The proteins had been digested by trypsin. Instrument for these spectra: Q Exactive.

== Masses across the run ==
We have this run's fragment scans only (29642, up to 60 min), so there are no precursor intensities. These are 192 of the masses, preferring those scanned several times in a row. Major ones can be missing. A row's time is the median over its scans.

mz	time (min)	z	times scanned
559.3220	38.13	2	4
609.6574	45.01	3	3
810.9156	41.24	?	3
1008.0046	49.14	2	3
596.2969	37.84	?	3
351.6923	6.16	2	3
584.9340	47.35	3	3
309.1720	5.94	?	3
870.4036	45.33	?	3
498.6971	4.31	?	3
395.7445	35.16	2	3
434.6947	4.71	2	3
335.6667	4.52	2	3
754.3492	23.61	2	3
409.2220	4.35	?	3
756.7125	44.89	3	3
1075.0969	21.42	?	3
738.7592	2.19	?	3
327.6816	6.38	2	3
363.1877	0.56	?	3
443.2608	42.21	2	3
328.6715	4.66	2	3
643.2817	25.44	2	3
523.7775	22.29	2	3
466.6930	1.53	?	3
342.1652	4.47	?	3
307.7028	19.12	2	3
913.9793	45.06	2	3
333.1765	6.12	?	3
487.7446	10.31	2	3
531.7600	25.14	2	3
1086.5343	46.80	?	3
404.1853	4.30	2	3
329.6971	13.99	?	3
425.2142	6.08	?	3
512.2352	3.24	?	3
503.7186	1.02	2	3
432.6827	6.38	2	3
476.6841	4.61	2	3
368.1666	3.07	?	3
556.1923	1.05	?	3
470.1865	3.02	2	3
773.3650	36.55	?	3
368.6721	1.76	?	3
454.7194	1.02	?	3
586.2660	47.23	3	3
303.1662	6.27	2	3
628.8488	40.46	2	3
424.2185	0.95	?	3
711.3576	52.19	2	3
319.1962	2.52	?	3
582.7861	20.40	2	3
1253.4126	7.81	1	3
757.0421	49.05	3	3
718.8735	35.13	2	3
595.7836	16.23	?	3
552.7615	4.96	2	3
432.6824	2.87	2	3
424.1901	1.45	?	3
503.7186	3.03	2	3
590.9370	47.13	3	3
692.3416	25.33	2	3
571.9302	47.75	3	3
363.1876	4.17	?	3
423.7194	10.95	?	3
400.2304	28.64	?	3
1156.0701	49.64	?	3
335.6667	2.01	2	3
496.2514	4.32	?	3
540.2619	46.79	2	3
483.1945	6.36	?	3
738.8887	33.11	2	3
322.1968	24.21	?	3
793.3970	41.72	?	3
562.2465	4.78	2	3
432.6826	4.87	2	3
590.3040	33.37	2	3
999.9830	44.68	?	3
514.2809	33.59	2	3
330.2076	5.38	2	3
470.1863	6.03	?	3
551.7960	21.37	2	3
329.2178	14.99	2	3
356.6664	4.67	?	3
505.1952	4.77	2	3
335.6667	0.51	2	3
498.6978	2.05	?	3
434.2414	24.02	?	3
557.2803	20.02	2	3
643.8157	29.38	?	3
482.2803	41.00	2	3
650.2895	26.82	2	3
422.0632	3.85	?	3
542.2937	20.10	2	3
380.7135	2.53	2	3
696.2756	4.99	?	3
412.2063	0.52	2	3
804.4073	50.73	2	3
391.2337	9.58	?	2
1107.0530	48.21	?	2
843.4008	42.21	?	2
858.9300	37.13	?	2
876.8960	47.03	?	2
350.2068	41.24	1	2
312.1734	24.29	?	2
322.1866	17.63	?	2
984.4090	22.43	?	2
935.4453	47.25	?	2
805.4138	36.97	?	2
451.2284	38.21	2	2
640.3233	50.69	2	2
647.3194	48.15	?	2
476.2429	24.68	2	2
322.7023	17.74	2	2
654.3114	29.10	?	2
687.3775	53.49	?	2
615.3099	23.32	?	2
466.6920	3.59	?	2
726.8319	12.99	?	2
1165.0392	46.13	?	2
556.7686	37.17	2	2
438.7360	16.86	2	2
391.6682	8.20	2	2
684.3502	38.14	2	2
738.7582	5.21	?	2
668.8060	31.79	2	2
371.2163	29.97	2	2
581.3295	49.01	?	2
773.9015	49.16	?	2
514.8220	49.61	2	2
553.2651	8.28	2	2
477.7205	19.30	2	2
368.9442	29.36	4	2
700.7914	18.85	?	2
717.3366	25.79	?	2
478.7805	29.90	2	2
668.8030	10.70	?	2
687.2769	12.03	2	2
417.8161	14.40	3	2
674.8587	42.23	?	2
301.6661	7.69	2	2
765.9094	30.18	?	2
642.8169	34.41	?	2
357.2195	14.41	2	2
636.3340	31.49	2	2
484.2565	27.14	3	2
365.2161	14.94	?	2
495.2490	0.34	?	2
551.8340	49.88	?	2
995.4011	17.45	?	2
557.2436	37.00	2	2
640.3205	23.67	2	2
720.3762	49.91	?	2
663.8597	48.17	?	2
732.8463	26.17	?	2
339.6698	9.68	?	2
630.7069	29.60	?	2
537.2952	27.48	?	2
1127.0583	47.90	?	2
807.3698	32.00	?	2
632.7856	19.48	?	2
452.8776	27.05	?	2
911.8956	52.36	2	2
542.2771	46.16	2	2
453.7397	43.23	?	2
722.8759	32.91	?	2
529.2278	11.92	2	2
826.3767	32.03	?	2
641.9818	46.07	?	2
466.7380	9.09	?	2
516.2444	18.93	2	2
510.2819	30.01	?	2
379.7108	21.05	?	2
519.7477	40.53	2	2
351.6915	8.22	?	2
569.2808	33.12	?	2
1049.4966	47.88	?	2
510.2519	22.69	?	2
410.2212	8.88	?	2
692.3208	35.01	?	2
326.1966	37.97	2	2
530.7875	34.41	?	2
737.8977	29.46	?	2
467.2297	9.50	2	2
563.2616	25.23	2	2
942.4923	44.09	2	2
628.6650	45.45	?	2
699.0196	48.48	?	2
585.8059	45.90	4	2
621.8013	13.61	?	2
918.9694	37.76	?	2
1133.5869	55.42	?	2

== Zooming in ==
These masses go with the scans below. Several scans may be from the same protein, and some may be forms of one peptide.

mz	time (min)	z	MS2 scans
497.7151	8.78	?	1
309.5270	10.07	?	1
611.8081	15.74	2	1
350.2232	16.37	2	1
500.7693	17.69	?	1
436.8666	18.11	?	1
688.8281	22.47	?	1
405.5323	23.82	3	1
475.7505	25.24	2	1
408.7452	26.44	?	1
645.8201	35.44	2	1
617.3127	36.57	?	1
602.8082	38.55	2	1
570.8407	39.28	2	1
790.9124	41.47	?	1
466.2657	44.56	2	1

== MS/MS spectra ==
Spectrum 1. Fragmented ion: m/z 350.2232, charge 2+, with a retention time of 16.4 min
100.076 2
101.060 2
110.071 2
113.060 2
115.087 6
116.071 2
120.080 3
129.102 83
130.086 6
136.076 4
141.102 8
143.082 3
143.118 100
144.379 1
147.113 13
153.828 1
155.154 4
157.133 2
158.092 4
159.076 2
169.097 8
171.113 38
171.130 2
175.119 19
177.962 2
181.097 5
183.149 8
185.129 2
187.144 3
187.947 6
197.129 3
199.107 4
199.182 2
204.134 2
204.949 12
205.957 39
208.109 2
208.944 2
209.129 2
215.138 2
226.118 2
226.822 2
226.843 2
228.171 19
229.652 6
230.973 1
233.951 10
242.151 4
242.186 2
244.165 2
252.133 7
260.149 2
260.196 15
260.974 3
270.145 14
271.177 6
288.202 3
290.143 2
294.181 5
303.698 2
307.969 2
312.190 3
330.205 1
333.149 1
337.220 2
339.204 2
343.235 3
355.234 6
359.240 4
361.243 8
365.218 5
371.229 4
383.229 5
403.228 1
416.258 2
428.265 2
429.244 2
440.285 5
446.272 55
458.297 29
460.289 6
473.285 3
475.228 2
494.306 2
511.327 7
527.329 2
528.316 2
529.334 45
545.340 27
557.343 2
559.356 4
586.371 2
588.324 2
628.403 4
Sequence: AVAPTLK, probability 0.99
Assignments: {"y1-H2O": 129.102, "y1-NH3": 130.086, "a2": 143.118, "y1": 147.113, "b2": 171.113, "y4 2+": 229.652, "b3": 242.151, "y2-H2O": 242.186, "int(APT-H2O)": 252.133, "y2": 260.196, "int(APT)": 270.145, "int(PTL-H2O)": 294.181, "int(PTL)": 312.190, "b4": 339.204, "y3-H2O": 343.235, "y3": 361.243, "int(APTL)": 383.229, "y4-H2O": 440.285, "y4": 458.297, "y5-H2O": 511.327, "y5": 529.334, "y6": 628.403}

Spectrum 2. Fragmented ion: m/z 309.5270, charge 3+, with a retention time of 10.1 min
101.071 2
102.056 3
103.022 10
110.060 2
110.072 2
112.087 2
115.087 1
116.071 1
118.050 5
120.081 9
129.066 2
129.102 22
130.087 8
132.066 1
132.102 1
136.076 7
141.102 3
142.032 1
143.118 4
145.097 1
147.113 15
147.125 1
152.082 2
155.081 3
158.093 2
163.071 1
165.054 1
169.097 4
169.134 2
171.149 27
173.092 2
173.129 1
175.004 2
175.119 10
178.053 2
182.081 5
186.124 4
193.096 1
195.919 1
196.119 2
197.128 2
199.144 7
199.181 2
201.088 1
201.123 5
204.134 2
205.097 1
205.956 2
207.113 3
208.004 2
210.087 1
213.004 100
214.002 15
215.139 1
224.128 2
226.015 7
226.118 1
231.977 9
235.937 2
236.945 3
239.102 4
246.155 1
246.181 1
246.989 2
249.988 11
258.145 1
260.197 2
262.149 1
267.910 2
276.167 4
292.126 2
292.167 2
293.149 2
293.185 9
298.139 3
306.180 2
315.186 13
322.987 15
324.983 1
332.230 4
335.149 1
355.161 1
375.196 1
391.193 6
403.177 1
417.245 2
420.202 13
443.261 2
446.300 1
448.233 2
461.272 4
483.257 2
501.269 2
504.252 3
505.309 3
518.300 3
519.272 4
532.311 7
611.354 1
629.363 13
Sequence: VVVPAEGKK, probability 0.99
Assignments: {"immonium E": 102.056, "y1-H2O": 129.102, "y1-NH3": 130.087, "y1": 147.113, "a2": 171.149, "b2": 199.144, "y5-NH3 2+": 258.145, "int(PAE)": 298.139, "y6-H2O 2+": 306.180, "y6 2+": 315.186, "y3": 332.230, "int(PAEG)": 355.161, "y4-H2O": 443.261, "y4": 461.272, "int(PAEGK)": 483.257, "y5": 532.311, "y6-H2O": 611.354, "y6": 629.363}

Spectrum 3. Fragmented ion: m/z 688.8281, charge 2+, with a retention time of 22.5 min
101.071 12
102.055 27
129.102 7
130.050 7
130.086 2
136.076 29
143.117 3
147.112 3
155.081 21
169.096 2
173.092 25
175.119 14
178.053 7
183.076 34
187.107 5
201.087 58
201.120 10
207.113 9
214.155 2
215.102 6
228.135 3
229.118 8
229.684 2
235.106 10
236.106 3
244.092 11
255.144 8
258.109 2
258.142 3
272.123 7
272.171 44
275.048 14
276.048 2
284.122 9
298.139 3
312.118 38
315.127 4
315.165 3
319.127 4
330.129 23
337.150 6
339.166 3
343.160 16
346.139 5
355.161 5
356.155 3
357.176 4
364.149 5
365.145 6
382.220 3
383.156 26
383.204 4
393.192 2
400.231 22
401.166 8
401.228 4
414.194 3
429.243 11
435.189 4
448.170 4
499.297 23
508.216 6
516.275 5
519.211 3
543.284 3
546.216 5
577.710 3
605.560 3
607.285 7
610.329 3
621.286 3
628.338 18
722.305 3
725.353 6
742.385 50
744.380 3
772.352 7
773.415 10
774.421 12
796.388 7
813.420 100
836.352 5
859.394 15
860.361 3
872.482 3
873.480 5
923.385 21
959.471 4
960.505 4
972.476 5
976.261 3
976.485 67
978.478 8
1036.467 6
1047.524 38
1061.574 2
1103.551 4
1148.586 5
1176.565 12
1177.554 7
Sequence: EAEAYANEVQPR, probability 0.99
Assignments: {"immonium Q": 101.071, "a1": 102.055, "immonium Y": 136.076, "a2": 173.092, "y1": 175.119, "b2-H2O": 183.076, "b2": 201.087, "int(AY-CO)": 207.113, "int(VQ)": 228.135, "int(EV)": 229.118, "int(AY)": 235.106, "int(NE)": 244.092, "y2-NH3": 255.144, "int(AEA)": 272.123, "y2": 272.171, "b3-H2O": 312.118, "int(ANE)": 315.127, "b3": 330.129, "int(EVQ-H2O)": 339.166, "int(NEV)": 343.160, "int(EAY-H2O)": 346.139, "int(EVQ)": 357.176, "int(EAY)": 364.149, "y3-H2O": 382.220, "b4-H2O": 383.156, "y3-NH3": 383.204, "y3": 400.231, "b4": 401.166, "int(AEAY)": 435.189, "y4": 499.297, "b5-H2O": 546.216, "y5-H2O": 610.329, "y5": 628.338, "y6-NH3": 725.353, "y6": 742.385, "y7-NH3": 796.388, "y7": 813.420, "y8": 976.485, "y9": 1047.524, "y10": 1176.565}

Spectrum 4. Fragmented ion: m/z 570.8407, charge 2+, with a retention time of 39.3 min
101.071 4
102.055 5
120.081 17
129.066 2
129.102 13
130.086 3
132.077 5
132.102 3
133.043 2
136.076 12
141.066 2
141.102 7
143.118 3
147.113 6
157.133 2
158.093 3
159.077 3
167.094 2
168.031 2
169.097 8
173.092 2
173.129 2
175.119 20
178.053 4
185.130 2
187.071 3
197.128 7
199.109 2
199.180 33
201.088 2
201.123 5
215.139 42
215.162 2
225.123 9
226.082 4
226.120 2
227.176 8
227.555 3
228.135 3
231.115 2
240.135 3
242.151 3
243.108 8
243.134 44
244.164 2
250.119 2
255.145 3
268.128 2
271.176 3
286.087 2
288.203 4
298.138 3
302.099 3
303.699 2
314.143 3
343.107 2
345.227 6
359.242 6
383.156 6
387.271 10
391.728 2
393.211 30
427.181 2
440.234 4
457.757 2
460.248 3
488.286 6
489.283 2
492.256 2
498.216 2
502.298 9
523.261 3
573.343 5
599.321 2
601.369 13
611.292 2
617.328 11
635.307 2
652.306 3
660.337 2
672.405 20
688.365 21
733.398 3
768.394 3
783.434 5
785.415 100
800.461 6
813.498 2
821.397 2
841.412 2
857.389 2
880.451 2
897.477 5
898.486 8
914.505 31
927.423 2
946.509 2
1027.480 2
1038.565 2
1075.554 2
Sequence: LINQAVDVLR, probability 0.99
Assignments: {"immonium Q": 101.071, "y1-NH3": 158.093, "y1": 175.119, "a2": 199.180, "b2": 227.176, "y2-NH3": 271.176, "y2": 288.203, "int(NQA)": 314.143, "y3": 387.271, "y7-H2O 2+": 391.728, "y8 2+": 457.757, "y4": 502.298, "y5": 601.369, "y6": 672.405, "y7-NH3": 783.434, "y7": 800.461, "y8-NH3": 897.477, "y8": 914.505}

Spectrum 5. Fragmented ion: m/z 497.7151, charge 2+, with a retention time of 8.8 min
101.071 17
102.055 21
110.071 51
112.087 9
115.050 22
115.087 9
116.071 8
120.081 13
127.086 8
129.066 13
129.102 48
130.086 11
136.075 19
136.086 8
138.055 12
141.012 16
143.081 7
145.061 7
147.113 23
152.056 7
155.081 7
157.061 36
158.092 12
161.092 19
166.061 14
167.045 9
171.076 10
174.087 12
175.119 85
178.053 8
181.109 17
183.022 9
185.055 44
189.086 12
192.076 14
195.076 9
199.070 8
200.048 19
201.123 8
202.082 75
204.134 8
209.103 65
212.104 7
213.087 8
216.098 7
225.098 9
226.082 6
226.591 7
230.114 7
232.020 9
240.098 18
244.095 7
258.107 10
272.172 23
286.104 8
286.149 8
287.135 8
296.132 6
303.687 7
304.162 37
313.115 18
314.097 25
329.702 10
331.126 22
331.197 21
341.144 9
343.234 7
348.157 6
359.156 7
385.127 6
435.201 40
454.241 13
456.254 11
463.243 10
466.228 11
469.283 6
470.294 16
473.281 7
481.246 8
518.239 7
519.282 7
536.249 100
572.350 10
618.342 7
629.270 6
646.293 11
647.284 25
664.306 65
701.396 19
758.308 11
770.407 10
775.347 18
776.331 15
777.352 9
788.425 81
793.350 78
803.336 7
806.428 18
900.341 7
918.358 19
Sequence: SNEQTMER, probability 0.99
Assignments: {"immonium Q": 101.071, "immonium E": 102.055, "immonium R-NH3": 112.087, "y1-NH3": 158.092, "a2": 174.087, "y1": 175.119, "b2-NH3": 185.055, "b2": 202.082, "y2-H2O": 286.149, "y2-NH3": 287.135, "y2": 304.162, "b3-H2O": 313.115, "b3-NH3": 314.097, "b3": 331.126, "int(EQT-H2O)": 341.144, "int(EQT)": 359.156, "y3": 435.201, "y4-H2O": 518.239, "y4": 536.249, "y5-H2O": 646.293, "y5-NH3": 647.284, "y5": 664.306, "y6-H2O": 775.347, "y6": 793.350}

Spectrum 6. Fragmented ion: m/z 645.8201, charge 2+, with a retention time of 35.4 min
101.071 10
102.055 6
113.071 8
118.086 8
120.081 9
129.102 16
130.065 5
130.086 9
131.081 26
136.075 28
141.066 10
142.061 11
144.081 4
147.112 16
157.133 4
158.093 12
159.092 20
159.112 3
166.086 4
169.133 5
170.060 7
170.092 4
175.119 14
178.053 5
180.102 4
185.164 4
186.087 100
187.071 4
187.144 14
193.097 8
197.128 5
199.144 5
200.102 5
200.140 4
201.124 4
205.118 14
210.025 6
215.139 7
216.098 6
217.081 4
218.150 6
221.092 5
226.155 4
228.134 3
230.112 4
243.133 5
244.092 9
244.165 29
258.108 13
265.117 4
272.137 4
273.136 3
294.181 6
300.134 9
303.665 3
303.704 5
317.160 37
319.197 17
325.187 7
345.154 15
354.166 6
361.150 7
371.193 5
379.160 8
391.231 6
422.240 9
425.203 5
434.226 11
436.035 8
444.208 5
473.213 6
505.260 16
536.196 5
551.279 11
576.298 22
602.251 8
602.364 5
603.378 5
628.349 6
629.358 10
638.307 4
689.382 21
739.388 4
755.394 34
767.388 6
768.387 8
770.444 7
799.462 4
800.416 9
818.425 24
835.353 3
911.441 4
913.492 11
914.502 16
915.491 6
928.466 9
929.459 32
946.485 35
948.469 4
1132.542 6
Sequence: (cam)-TWQELAADTAK, probability 0.65; none of these, probability 0.35
Assignments: {"immonium Q": 101.071, "immonium E": 102.055, "y1-H2O": 129.102, "y1-NH3": 130.086, "a1": 131.081, "y1": 147.112, "immonium W": 159.092, "y2-H2O": 200.140, "y2-NH3": 201.124, "y2": 218.150, "int(AAD)": 258.108, "a2": 317.160, "y3": 319.197, "b2": 345.154, "int(QEL)": 371.193, "y4": 434.226, "b3": 473.213, "y5": 505.260, "y6": 576.298, "b4": 602.251, "y7": 689.382, "y8-H2O": 800.416, "y8": 818.425, "y9-H2O": 928.466, "y9-NH3": 929.459, "y9": 946.485}

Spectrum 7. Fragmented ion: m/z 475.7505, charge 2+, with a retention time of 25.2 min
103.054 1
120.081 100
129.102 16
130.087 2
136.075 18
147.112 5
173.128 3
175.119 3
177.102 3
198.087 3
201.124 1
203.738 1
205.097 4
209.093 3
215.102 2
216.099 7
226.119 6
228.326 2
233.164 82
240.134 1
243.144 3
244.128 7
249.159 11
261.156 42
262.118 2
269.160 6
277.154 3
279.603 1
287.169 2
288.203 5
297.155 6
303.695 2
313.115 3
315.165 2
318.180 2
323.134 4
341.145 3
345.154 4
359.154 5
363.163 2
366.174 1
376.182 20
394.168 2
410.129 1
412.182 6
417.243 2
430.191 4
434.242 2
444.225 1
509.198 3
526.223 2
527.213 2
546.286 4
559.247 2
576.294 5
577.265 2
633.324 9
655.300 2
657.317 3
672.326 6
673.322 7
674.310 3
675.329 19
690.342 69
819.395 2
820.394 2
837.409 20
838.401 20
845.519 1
Sequence: LFGGTVDNK, probability 0.99
Assignments: {"immonium F": 120.081, "y1-H2O": 129.102, "y1-NH3": 130.087, "y1": 147.112, "int(TV-CO)": 173.128, "int(FG-CO)": 177.102, "int(GGT-H2O)": 198.087, "int(TV)": 201.124, "int(FG)": 205.097, "int(VD)": 215.102, "int(GGT)": 216.099, "a2": 233.164, "y2-H2O": 243.144, "y2-NH3": 244.128, "b2": 261.156, "int(FGG)": 262.118, "int(GGTV)": 315.165, "b3": 318.180, "y3-NH3": 359.154, "int(FGGT)": 363.163, "y3": 376.182, "int(TVDN)": 430.191, "y5": 576.294, "y6": 633.324, "b7-H2O": 672.326, "y7-NH3": 673.322, "b7": 690.342, "y8-H2O": 819.395, "y8-H2O 13C": 820.394, "y8": 837.409}

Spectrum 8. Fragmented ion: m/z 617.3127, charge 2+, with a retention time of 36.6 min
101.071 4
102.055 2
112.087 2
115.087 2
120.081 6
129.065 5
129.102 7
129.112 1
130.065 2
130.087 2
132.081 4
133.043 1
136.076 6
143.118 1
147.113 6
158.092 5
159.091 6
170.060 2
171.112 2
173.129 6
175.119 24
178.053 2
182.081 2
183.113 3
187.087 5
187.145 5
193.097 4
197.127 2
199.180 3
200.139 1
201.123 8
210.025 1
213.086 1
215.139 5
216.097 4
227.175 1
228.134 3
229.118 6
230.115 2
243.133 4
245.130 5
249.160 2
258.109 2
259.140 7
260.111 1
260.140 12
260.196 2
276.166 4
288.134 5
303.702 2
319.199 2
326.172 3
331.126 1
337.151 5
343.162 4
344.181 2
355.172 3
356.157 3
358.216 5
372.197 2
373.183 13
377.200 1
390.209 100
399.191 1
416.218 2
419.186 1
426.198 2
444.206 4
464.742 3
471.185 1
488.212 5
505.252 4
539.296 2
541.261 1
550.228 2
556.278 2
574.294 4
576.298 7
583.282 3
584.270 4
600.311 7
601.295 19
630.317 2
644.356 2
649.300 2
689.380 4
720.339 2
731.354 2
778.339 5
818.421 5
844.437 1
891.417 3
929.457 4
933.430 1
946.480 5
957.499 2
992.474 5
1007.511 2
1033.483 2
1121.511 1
Sequence: TWQELAADTAK, probability 0.90
Assignments: {"immonium Q": 101.071, "immonium E": 102.055, "y1-H2O": 129.102, "y1-NH3": 130.087, "y1": 147.113, "immonium W": 159.091, "y2-H2O": 200.139, "y2-NH3": 201.123, "a2": 260.140, "b2": 288.134, "y3": 319.199, "y4-H2O": 416.218, "y9-H2O 2+": 464.742, "y6": 576.298, "y7": 689.380, "y8": 818.421, "y9-NH3": 929.457, "y9": 946.480}

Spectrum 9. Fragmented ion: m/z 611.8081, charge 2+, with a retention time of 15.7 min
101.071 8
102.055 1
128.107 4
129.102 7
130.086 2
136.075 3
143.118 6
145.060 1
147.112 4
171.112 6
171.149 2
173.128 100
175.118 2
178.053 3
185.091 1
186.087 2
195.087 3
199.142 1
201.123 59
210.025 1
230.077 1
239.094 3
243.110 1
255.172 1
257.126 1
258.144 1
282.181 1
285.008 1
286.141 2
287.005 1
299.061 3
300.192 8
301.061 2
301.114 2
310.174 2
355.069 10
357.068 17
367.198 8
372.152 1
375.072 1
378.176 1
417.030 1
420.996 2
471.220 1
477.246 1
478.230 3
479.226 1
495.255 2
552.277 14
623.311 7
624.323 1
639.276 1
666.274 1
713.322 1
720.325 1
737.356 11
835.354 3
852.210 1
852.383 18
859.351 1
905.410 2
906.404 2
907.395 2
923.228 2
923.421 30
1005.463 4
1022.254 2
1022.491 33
Sequence: TVVADNAGQGYK, probability 0.99
Assignments: {"immonium Q": 101.071, "y1-H2O": 129.102, "y1-NH3": 130.086, "immonium Y": 136.075, "int(VA-CO)": 143.118, "y1": 147.112, "int(VA)": 171.112, "int(VV-CO)": 171.149, "a2": 173.128, "int(NA)": 186.087, "int(VV)": 199.142, "b2": 201.123, "int(DN)": 230.077, "int(NAG)": 243.110, "int(AGQ)": 257.126, "b3-H2O": 282.181, "int(VAD)": 286.141, "b3": 300.192, "int(ADN)": 301.114, "y2": 310.174, "y3": 367.198, "int(ADNA)": 372.152, "y4-H2O": 477.246, "y4-NH3": 478.230, "y4": 495.255, "y5": 552.277, "y6": 623.311, "y7-NH3": 720.325, "y7": 737.356, "y8-NH3": 835.354, "y8": 852.383, "y9-H2O": 905.410, "y9": 923.421, "y10-NH3": 1005.463, "y10": 1022.491}

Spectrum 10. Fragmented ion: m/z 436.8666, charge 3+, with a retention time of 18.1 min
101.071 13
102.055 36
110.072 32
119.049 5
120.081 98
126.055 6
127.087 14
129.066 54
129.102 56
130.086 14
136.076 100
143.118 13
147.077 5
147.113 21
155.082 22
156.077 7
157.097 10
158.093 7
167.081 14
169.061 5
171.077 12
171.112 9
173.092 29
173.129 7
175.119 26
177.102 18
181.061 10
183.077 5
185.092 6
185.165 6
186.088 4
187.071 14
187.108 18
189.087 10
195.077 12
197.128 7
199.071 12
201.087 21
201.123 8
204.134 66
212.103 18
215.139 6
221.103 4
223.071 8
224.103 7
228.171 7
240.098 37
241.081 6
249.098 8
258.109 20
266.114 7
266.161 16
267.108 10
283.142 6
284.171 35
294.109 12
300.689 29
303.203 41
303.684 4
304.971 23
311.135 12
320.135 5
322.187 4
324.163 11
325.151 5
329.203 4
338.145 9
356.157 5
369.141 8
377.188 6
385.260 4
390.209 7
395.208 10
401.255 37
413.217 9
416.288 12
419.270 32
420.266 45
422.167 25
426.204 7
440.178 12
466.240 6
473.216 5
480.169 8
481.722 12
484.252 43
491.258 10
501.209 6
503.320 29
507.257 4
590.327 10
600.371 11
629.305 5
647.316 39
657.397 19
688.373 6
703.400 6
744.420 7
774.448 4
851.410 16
Sequence: EQAEGFYAEHK, probability 0.99
Assignments: {"immonium Q": 101.071, "a1": 102.055, "immonium H": 110.072, "immonium F": 120.081, "y1-H2O": 129.102, "y1-NH3": 130.086, "immonium Y": 136.076, "y1": 147.113, "b2-H2O": 240.098, "b2-NH3": 241.081, "b2": 258.109, "y2-H2O": 266.161, "y2": 284.171, "b3-H2O": 311.135, "int(AEH-H2O)": 320.135, "y5 2+": 324.163, "int(AEH)": 338.145, "y3-H2O": 395.208, "y3": 413.217, "y7 2+": 426.204, "b4-H2O": 440.178, "y4-H2O": 466.240, "y8-H2O 2+": 481.722, "y4": 484.252, "int(YAEH)": 501.209, "y5-H2O": 629.305, "y5": 647.316, "y7": 851.410}

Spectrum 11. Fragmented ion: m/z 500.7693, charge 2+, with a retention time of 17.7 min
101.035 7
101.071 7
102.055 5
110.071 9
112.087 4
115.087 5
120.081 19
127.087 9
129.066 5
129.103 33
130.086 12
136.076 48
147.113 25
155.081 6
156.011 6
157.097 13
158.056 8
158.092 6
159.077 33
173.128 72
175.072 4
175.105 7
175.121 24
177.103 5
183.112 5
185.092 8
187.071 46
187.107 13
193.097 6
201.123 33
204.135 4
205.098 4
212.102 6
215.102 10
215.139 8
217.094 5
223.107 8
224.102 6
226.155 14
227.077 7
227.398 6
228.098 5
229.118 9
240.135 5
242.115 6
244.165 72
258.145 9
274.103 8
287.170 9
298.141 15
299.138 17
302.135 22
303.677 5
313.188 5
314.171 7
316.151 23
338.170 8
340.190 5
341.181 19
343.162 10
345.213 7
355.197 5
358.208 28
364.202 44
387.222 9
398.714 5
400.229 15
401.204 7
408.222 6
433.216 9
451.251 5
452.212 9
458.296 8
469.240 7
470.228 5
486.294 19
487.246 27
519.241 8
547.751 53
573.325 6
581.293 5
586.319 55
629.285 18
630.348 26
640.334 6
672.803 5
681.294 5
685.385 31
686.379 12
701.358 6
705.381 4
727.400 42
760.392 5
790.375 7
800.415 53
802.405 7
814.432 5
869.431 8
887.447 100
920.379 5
Sequence: ISDVVENPK, probability 0.99
Assignments: {"immonium E": 102.055, "y1-H2O": 129.103, "y1-NH3": 130.086, "y1": 147.113, "a2": 173.128, "b2-H2O": 183.112, "b2": 201.123, "y2-H2O": 226.155, "y2": 244.165, "b3-H2O": 298.141, "int(SDV)": 302.135, "int(DVV)": 314.171, "b3": 316.151, "y3-NH3": 341.181, "int(VEN)": 343.162, "y3": 358.208, "int(SDVV)": 401.204, "y4-H2O": 469.240, "y4-NH3": 470.228, "y4": 487.246, "y5": 586.319, "y6": 685.385, "y7": 800.415, "y8-H2O": 869.431, "y8": 887.447}

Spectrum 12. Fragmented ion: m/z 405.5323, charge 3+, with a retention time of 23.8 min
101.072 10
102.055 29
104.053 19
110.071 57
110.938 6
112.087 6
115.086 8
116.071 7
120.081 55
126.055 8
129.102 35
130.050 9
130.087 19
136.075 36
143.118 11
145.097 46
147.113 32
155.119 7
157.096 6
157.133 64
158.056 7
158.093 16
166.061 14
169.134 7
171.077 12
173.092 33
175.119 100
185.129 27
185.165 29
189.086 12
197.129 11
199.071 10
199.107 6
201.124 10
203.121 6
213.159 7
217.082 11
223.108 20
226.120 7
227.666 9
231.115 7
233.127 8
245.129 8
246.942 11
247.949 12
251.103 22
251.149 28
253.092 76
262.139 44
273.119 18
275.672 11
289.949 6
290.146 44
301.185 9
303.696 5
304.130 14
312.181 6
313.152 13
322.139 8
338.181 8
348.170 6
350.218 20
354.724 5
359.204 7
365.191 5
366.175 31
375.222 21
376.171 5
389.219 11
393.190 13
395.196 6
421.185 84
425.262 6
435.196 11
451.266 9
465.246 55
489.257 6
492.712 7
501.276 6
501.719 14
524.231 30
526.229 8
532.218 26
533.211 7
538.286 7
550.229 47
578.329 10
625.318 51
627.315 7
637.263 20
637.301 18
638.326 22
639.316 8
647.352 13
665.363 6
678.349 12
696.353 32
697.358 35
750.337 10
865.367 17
Sequence: VIHN(deam)ISEMDR, probability 0.99
Assignments: {"immonium E": 102.055, "immonium M": 104.053, "immonium H": 110.071, "immonium R-NH3": 112.087, "y1-NH3": 158.093, "y1": 175.119, "a2": 185.165, "b2": 213.159, "b4 2+": 233.127, "y2-NH3": 273.119, "y2": 290.146, "b3": 350.218, "int(IHN(deam))": 366.175, "y3": 421.185, "b4": 465.246, "y8-H2O 2+": 492.712, "y8 2+": 501.719, "y4-H2O": 532.218, "y4": 550.229, "b5": 578.329, "y5": 637.263, "b6-H2O": 647.352, "b6": 665.363, "y6": 750.337, "y7": 865.367}

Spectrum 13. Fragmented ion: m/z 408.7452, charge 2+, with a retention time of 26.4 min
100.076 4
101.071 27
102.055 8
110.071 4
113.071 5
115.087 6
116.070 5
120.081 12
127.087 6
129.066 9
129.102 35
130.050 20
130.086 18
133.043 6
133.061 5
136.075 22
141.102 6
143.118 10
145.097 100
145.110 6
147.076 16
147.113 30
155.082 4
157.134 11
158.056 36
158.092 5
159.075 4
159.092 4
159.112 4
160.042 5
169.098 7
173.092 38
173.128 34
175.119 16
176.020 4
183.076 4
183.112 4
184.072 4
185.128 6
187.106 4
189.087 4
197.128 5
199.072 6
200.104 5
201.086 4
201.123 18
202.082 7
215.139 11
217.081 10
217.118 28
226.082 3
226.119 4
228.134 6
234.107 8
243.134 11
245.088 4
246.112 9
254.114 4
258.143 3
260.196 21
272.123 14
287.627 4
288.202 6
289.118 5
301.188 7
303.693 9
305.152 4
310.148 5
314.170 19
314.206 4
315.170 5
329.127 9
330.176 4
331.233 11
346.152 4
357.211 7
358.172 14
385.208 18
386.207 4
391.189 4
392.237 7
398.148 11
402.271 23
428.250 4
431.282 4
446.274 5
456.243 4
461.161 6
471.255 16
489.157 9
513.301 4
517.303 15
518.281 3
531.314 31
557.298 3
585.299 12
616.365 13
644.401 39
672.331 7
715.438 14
Sequence: TAIEAALK, probability 0.99
Assignments: {"immonium E": 102.055, "y1-H2O": 129.102, "y1-NH3": 130.086, "a2": 145.097, "y1": 147.113, "b2-H2O": 155.082, "b2": 173.092, "int(EAA-H2O)": 254.114, "y2": 260.196, "int(EAA)": 272.123, "int(AIE)": 314.170, "y3-NH3": 314.206, "y3": 331.233, "int(AIEA)": 385.208, "y4": 402.271, "y5-H2O": 513.301, "y5": 531.314, "b6": 557.298, "y6": 644.401, "y7": 715.438}

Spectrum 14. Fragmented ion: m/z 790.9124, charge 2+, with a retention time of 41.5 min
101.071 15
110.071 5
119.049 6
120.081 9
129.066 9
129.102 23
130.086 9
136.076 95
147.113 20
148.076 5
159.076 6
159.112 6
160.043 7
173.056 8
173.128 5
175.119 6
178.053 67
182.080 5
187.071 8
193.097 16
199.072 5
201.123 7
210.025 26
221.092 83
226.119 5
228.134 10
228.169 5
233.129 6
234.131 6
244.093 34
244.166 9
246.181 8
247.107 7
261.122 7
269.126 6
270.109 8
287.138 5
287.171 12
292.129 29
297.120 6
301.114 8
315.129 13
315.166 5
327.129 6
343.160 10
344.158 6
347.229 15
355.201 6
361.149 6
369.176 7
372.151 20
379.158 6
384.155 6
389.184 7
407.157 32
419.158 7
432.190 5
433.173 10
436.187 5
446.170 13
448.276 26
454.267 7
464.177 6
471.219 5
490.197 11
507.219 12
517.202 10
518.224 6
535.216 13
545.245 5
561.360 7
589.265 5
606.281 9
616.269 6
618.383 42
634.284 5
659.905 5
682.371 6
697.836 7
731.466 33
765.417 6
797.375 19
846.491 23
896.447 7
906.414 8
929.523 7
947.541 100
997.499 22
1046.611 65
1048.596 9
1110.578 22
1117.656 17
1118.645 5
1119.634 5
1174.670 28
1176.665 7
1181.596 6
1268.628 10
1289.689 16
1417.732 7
Sequence: YGADGAVTDIGLTTVK, probability 0.99
Assignments: {"int(GA-CO)": 101.071, "int(GA)": 129.066, "y1-H2O": 129.102, "y1-NH3": 130.086, "immonium Y": 136.076, "y1": 147.113, "int(AD-CO)": 159.076, "int(DG)": 173.056, "int(VT-CO)": 173.128, "int(AD)": 187.071, "a2": 193.097, "int(VT)": 201.123, "b2": 221.092, "int(GAV)": 228.134, "y2-H2O": 228.169, "int(GAD)": 244.093, "y2": 246.181, "b3": 292.129, "int(GADG)": 301.114, "int(ADGA)": 315.129, "int(DGAV)": 343.160, "y3": 347.229, "a4": 379.158, "b4": 407.157, "b5-H2O": 446.170, "y4": 448.276, "b5": 464.177, "a6": 507.219, "b6-H2O": 517.202, "b6": 535.216, "y5": 561.360, "b7-H2O": 616.269, "y6": 618.383, "b7": 634.284, "y7": 731.466, "y8": 846.491, "y9-H2O": 929.523, "y9": 947.541, "y10": 1046.611, "y11": 1117.656, "y12": 1174.670, "y13": 1289.689}

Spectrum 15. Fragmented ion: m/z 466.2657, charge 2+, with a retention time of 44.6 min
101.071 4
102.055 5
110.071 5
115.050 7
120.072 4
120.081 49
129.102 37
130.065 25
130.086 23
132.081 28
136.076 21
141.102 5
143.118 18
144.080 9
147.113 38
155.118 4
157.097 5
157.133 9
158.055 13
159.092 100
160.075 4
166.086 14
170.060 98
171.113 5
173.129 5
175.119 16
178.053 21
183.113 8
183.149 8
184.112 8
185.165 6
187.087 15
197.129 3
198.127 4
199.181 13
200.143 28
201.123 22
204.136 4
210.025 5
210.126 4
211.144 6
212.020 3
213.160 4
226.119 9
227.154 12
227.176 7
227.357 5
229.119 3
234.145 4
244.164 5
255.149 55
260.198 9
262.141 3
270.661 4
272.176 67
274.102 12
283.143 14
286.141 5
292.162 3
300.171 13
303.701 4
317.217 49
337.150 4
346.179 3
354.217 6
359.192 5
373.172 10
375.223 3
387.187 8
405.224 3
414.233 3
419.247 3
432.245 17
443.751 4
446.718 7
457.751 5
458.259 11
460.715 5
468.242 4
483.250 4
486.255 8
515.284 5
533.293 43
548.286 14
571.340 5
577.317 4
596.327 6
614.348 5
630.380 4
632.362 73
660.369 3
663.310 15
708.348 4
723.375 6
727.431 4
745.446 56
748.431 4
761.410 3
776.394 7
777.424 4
Sequence: WLVTDGLK, probability 0.99
Assignments: {"y1-H2O": 129.102, "y1-NH3": 130.086, "y1": 147.113, "immonium W": 159.092, "y2": 260.198, "a2": 272.176, "int(TDG)": 274.102, "int(DGL)": 286.141, "b2": 300.171, "y3": 317.217, "int(VTDG)": 373.172, "int(TDGL)": 387.187, "y4-H2O": 414.233, "y4": 432.245, "prec-NH3 2+": 457.751, "y5-H2O": 515.284, "y5": 533.293, "y6-H2O": 614.348, "y6": 632.362, "y7-H2O": 727.431, "y7": 745.446}

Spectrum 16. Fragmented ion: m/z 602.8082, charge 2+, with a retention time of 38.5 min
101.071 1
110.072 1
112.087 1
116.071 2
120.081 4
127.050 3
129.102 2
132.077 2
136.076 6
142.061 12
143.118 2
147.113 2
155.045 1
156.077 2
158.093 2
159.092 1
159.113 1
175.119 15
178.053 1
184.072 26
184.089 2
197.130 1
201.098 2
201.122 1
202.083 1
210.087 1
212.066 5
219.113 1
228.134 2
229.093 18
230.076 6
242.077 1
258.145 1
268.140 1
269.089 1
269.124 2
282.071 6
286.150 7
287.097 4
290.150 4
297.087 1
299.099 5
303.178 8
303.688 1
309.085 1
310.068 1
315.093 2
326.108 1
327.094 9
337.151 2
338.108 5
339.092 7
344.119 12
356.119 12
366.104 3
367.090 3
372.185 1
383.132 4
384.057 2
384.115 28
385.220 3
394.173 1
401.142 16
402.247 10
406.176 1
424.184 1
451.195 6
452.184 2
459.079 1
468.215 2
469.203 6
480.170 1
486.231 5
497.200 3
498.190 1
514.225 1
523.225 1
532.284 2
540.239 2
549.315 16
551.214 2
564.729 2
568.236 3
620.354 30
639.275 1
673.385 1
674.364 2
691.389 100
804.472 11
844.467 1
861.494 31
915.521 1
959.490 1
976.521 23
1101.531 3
Sequence: (cam)-GNDGIAAFVQR, probability 0.50; none of these, probability 0.50
Assignments: {"immonium Q": 101.071, "immonium R-NH3": 112.087, "immonium F": 120.081, "y1-NH3": 158.093, "y1": 175.119, "a2": 201.098, "int(ND-CO)": 202.083, "b2-NH3": 212.066, "int(AF)": 219.113, "int(VQ)": 228.134, "b2": 229.093, "int(ND)": 230.076, "y2-NH3": 286.150, "int(NDG)": 287.097, "int(AAF)": 290.150, "y2": 303.178, "b3-H2O": 326.108, "b3-NH3": 327.094, "b3": 344.119, "b4-H2O": 383.132, "b4-NH3": 384.115, "y3-NH3": 385.220, "b4": 401.142, "y3": 402.247, "a5": 486.231, "b5-NH3": 497.200, "b5": 514.225, "y4-NH3": 532.284, "y4": 549.315, "b6-NH3": 568.236, "y5": 620.354, "b7-NH3": 639.275, "y6-NH3": 674.364, "y6": 691.389, "y7": 804.472, "y8-NH3": 844.467, "y8": 861.494, "y9-NH3": 959.490, "y9": 976.521}

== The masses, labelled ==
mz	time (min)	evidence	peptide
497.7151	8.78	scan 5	SNEQTMER
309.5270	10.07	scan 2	VVVPAEGKK
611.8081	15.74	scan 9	TVVADNAGQGYK
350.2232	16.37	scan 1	AVAPTLK
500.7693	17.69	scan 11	ISDVVENPK
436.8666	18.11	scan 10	EQAEGFYAEHK
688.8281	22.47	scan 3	EAEAYANEVQPR
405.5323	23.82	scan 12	VIHN(deam)ISEMDR
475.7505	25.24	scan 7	LFGGTVDNK
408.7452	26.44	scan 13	TAIEAALK
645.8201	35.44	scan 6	(cam)-TWQELAADTAK (uncertain)
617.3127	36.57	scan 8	TWQELAADTAK
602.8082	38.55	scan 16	(cam)-GNDGIAAFVQR (uncertain)
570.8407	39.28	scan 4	LINQAVDVLR
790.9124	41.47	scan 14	YGADGAVTDIGLTTVK
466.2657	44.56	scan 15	WLVTDGLK